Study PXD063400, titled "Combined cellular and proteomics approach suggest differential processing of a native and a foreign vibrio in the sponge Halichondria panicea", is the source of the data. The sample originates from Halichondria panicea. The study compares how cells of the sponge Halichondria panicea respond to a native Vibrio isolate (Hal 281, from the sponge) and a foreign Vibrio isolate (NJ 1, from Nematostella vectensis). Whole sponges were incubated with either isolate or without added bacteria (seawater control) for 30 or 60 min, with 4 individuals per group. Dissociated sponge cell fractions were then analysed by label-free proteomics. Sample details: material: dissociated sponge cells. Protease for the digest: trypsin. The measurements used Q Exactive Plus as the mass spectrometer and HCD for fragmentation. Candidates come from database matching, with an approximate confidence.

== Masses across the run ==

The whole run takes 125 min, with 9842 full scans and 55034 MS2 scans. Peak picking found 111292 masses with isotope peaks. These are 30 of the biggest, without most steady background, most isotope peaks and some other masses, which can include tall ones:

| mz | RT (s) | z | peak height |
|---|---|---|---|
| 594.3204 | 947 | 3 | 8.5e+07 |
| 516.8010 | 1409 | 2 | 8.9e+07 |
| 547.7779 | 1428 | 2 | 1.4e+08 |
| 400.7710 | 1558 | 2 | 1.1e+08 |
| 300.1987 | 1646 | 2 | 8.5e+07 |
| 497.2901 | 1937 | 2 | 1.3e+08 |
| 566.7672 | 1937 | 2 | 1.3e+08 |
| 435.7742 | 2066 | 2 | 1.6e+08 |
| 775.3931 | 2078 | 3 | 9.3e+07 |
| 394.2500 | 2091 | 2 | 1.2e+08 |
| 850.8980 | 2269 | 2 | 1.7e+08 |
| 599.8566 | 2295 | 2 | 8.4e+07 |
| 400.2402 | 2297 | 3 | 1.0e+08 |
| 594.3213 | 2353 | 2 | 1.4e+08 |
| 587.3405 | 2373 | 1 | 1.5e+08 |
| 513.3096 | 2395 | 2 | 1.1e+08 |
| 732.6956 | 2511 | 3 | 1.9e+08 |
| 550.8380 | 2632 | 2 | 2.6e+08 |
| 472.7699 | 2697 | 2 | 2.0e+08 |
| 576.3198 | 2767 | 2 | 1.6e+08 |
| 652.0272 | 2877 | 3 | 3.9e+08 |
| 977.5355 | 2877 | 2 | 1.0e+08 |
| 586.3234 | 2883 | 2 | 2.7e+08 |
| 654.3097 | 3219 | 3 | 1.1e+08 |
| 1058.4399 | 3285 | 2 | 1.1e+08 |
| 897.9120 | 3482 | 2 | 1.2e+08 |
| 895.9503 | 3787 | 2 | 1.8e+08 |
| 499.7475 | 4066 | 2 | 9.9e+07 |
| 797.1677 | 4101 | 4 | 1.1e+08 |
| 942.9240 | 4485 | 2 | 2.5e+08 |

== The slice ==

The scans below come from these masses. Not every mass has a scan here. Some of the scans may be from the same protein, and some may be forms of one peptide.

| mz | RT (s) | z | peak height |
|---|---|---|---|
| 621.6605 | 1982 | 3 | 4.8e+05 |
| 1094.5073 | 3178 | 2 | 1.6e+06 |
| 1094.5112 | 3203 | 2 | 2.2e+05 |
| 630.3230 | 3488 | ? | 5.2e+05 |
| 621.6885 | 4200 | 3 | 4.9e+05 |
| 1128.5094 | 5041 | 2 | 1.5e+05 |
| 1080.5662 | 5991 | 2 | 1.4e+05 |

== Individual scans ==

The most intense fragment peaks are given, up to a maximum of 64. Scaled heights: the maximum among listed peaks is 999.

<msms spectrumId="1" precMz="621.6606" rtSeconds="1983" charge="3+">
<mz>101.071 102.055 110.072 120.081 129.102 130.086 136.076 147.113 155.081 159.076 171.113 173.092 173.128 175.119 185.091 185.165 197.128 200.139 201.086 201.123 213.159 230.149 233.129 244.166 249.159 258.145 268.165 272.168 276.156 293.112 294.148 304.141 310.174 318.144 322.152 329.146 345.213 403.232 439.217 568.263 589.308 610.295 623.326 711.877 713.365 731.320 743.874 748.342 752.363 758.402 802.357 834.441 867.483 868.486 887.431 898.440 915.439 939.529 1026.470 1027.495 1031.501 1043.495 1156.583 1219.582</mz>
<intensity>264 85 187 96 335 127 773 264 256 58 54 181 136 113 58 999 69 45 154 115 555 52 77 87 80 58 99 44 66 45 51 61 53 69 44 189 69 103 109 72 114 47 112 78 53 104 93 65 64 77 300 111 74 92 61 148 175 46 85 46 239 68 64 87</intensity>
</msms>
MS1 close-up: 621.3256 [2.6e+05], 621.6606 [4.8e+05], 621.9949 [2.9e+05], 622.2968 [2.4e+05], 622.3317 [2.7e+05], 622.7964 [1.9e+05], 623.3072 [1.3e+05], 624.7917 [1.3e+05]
Matches:
* VIYPGLPSHPQHELM[+15.9949]K as its M+1 isotope (highly likely, 85%)
From: cystathionine gamma-lyase (CTH, A0A6C0SNG5, Halichondria panicea)
Annotation: 101.07 is immonium Q; 102.06 is immonium E; 110.07 is immonium H; 129.10 is y1-H2O; 130.09 is y1-NH3; 136.08 is immonium Y; 147.11 is y1; 185.17 is a2; 213.16 is b2; 230.15 is y2-CH4SO; 268.17 is internal PGL; 294.15 is y2; 304.14 is internal PSH-H2O; 318.14 is internal YPG; 322.15 is internal PSH; 589.31 is internal PGLPSH; 610.30 is y10++; 711.88 is y13-CH4SO++; 743.87 is y13++; 834.44 is y7-CH4SO; 898.44 is y7; 1219.58 is y10

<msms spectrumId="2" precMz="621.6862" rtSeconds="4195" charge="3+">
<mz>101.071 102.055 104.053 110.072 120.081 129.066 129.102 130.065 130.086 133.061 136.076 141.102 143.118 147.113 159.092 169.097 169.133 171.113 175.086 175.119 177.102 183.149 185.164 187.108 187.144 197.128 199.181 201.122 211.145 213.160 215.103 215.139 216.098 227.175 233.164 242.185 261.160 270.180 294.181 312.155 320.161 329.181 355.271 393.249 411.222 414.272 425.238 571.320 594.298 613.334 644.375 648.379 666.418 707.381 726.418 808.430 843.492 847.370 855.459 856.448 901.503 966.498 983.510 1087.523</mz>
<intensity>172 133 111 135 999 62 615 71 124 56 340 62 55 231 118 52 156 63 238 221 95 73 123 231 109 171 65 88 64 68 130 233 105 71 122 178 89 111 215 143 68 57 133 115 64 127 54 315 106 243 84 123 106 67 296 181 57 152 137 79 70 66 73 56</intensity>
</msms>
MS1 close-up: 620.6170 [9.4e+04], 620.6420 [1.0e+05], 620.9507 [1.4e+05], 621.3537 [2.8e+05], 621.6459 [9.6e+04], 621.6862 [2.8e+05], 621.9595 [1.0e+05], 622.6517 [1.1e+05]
Matches:
* LKLPVDVNQELGYVFK as its M+1 isotope (highly likely, 95%)
From: Uroporphyrinogen decarboxylase (A0A6C0SMX0, Halichondria panicea)
Annotation: 101.07 is immonium Q; 102.06 is immonium E; 120.08 is immonium F; 129.10 is y1-H2O; 130.09 is y1-NH3; 136.08 is immonium Y; 147.11 is y1; 169.13 is b3-H2O++; 197.13 is y3++; 242.19 is b2; 294.18 is y2; 312.16 is internal PVD; 320.16 is internal GYV; 355.27 is b3; 393.25 is y3; 411.22 is internal PVDV; 425.24 is internal LPVD; 613.33 is y5; 666.42 is b6; 726.42 is y6; 855.46 is y7; 966.50 is y8-NH3

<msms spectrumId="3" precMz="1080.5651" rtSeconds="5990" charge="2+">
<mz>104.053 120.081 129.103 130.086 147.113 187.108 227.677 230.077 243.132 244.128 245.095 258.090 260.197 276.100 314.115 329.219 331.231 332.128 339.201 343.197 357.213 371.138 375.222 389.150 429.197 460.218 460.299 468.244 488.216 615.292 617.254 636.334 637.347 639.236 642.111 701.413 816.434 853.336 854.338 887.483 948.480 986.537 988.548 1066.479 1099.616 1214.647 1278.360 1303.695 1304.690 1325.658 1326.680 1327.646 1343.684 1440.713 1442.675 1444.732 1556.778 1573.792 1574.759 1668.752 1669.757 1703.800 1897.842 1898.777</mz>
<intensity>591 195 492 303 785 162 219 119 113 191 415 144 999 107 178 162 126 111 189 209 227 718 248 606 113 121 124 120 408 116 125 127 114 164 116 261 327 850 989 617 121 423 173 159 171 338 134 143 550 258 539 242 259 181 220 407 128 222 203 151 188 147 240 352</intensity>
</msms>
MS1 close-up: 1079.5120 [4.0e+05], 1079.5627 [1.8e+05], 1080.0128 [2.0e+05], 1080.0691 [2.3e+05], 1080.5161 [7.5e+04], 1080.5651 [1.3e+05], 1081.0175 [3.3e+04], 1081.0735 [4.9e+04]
Matches:
* VSVGLEETEDLVADLEQALK as its M+2 isotope (almost certain, 99%)
From: cystathionine gamma-lyase (CTH, A0A6C0SNG5, Halichondria panicea)
Annotation: 129.10 is y1-H2O; 130.09 is y1-NH3; 147.11 is y1; 187.11 is b2; 244.13 is internal SVG; 260.20 is y2; 331.23 is y3; 343.20 is b4; 357.21 is internal SVGL; 429.20 is internal GLEE; 701.41 is y6; 816.43 is y7; 887.48 is y8; 986.54 is y9; 1099.62 is y10; 1214.65 is y11; 1325.66 is y12-H2O; 1326.68 is y12-NH3; 1343.68 is y12; 1444.73 is y13; 1556.78 is y14-NH3; 1573.79 is y14

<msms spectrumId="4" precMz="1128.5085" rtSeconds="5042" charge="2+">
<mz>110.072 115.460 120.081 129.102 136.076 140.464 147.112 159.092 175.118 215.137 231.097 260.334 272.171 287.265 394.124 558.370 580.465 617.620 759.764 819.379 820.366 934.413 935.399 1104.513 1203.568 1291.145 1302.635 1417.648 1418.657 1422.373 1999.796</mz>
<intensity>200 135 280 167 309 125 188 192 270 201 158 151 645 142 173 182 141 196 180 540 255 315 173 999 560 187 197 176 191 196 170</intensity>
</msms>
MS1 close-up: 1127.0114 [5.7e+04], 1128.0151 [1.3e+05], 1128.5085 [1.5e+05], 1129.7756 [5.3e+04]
Matches:
* ELSDTEYDVVGLDWTMEPR as its M+1 isotope (highly likely, 90%)
From: Uroporphyrinogen decarboxylase (A0A6C0SMX0, Halichondria panicea)
Annotation: 136.08 is immonium Y; 159.09 is immonium W; 175.12 is y1; 215.14 is a2; 231.10 is internal TE; 272.17 is y2; 819.38 is y6; 934.41 is y7; 1104.51 is y9; 1203.57 is y10; 1302.64 is y11

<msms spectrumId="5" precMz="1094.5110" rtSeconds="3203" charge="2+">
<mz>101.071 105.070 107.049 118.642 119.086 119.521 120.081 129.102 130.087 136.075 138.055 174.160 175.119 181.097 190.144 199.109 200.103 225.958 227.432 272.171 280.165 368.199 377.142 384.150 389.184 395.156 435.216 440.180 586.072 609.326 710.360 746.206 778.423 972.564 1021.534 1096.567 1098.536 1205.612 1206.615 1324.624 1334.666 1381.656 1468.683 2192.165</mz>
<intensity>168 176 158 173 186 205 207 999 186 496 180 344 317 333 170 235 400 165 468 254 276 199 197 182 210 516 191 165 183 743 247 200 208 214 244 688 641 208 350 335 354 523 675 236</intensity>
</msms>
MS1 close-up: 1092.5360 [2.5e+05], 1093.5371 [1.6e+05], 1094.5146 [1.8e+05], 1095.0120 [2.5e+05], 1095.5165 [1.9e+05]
Matches:
* SN[+0.9840]GYPTVSGPEPQYTPTTYK (highly likely, 85%)
From: Thiosulfate/3-mercaptopyruvate sulfurtransferase (A0A6C0SMR9, Halichondria panicea)
Annotation: 101.07 is immonium Q; 129.10 is y1-H2O; 130.09 is y1-NH3; 136.08 is immonium Y; 609.33 is y5; 710.36 is y6; 1098.54 is y9; 1324.62 is y11; 1381.66 is y12; 1468.68 is y13

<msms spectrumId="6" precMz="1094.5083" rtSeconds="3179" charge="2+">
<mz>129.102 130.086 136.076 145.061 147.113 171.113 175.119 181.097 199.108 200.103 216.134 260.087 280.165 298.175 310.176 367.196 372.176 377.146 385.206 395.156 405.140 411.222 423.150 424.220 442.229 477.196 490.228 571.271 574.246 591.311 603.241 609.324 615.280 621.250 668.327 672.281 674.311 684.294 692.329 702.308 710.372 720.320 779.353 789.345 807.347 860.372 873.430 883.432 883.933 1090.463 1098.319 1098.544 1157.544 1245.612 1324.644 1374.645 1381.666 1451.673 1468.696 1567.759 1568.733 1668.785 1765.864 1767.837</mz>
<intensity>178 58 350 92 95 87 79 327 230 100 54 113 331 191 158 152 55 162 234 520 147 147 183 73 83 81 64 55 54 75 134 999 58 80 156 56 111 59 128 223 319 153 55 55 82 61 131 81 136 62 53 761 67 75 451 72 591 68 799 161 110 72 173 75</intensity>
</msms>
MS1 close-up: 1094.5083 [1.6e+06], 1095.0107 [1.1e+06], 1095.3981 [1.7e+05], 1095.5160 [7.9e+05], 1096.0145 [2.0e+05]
The same precursor as scan 5 and at about the same time. The peaks in common include scan 5's y5, y6, y9, y11, y12 and y13.
Matches:
* SN[+0.9840]GYPTVSGPEPQYTPTTYK (almost certain, 98%)
From: Thiosulfate/3-mercaptopyruvate sulfurtransferase (A0A6C0SMR9, Halichondria panicea)
Annotation: 129.10 is y1-H2O; 130.09 is y1-NH3; 136.08 is immonium Y; 145.06 is internal SG; 147.11 is y1; 171.11 is internal PT-CO; 181.10 is internal PT-H2O; 199.11 is internal PT; 260.09 is b3; 280.17 is internal PTV-H2O; 298.18 is internal PTV; 310.18 is y2; 385.21 is internal PTVS; 395.16 is a4; 405.14 is b4-H2O; 411.22 is y3; 423.15 is b4; 442.23 is internal PTVSG; 490.23 is internal PQYT; 591.31 is y5-H2O; 603.24 is b6-H2O; 609.32 is y5; 615.28 is internal PEPQY; 621.25 is b6; 692.33 is a7; 702.31 is b7-H2O; 710.37 is y6; 720.32 is b7; 779.35 is a8; 789.35 is b8-H2O; 807.35 is b8; 873.43 is y7; 883.43 is y16++; 883.93 is y16++ isotope; 1090.46 is b11; 1098.54 is y9; 1324.64 is y11; 1381.67 is y12; 1451.67 is y13-NH3; 1468.70 is y13; 1567.76 is y14; 1765.86 is y16

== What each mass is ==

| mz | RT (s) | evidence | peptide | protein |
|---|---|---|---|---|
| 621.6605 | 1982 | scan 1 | VIYPGLPSHPQHELM[+15.9949]K as its M+1 isotope | CTH |
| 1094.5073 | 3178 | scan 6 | SN[+0.9840]GYPTVSGPEPQYTPTTYK | Thiosulfate/3-mercaptopyruvate sulfurtransferase (A0A6C0SMR9) |
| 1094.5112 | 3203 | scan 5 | SN[+0.9840]GYPTVSGPEPQYTPTTYK | Thiosulfate/3-mercaptopyruvate sulfurtransferase (A0A6C0SMR9) |
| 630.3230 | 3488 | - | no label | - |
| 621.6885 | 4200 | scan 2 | LKLPVDVNQELGYVFK as its M+1 isotope | Uroporphyrinogen decarboxylase (A0A6C0SMX0) |
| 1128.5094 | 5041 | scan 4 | ELSDTEYDVVGLDWTMEPR as its M+1 isotope | Uroporphyrinogen decarboxylase (A0A6C0SMX0) |
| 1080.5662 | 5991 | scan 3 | VSVGLEETEDLVADLEQALK as its M+2 isotope | CTH |

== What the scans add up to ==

- Scans 1 and 3: 2 peptides of cystathionine gamma-lyase (CTH, A0A6C0SNG5, Halichondria panicea). These scans cover residues 278-293 and 362-381 of its 384 residues.
- Scans 2 and 4: 2 peptides of Uroporphyrinogen decarboxylase (A0A6C0SMX0, Halichondria panicea). These scans cover residues 117-132 and 267-285 of its 361 residues.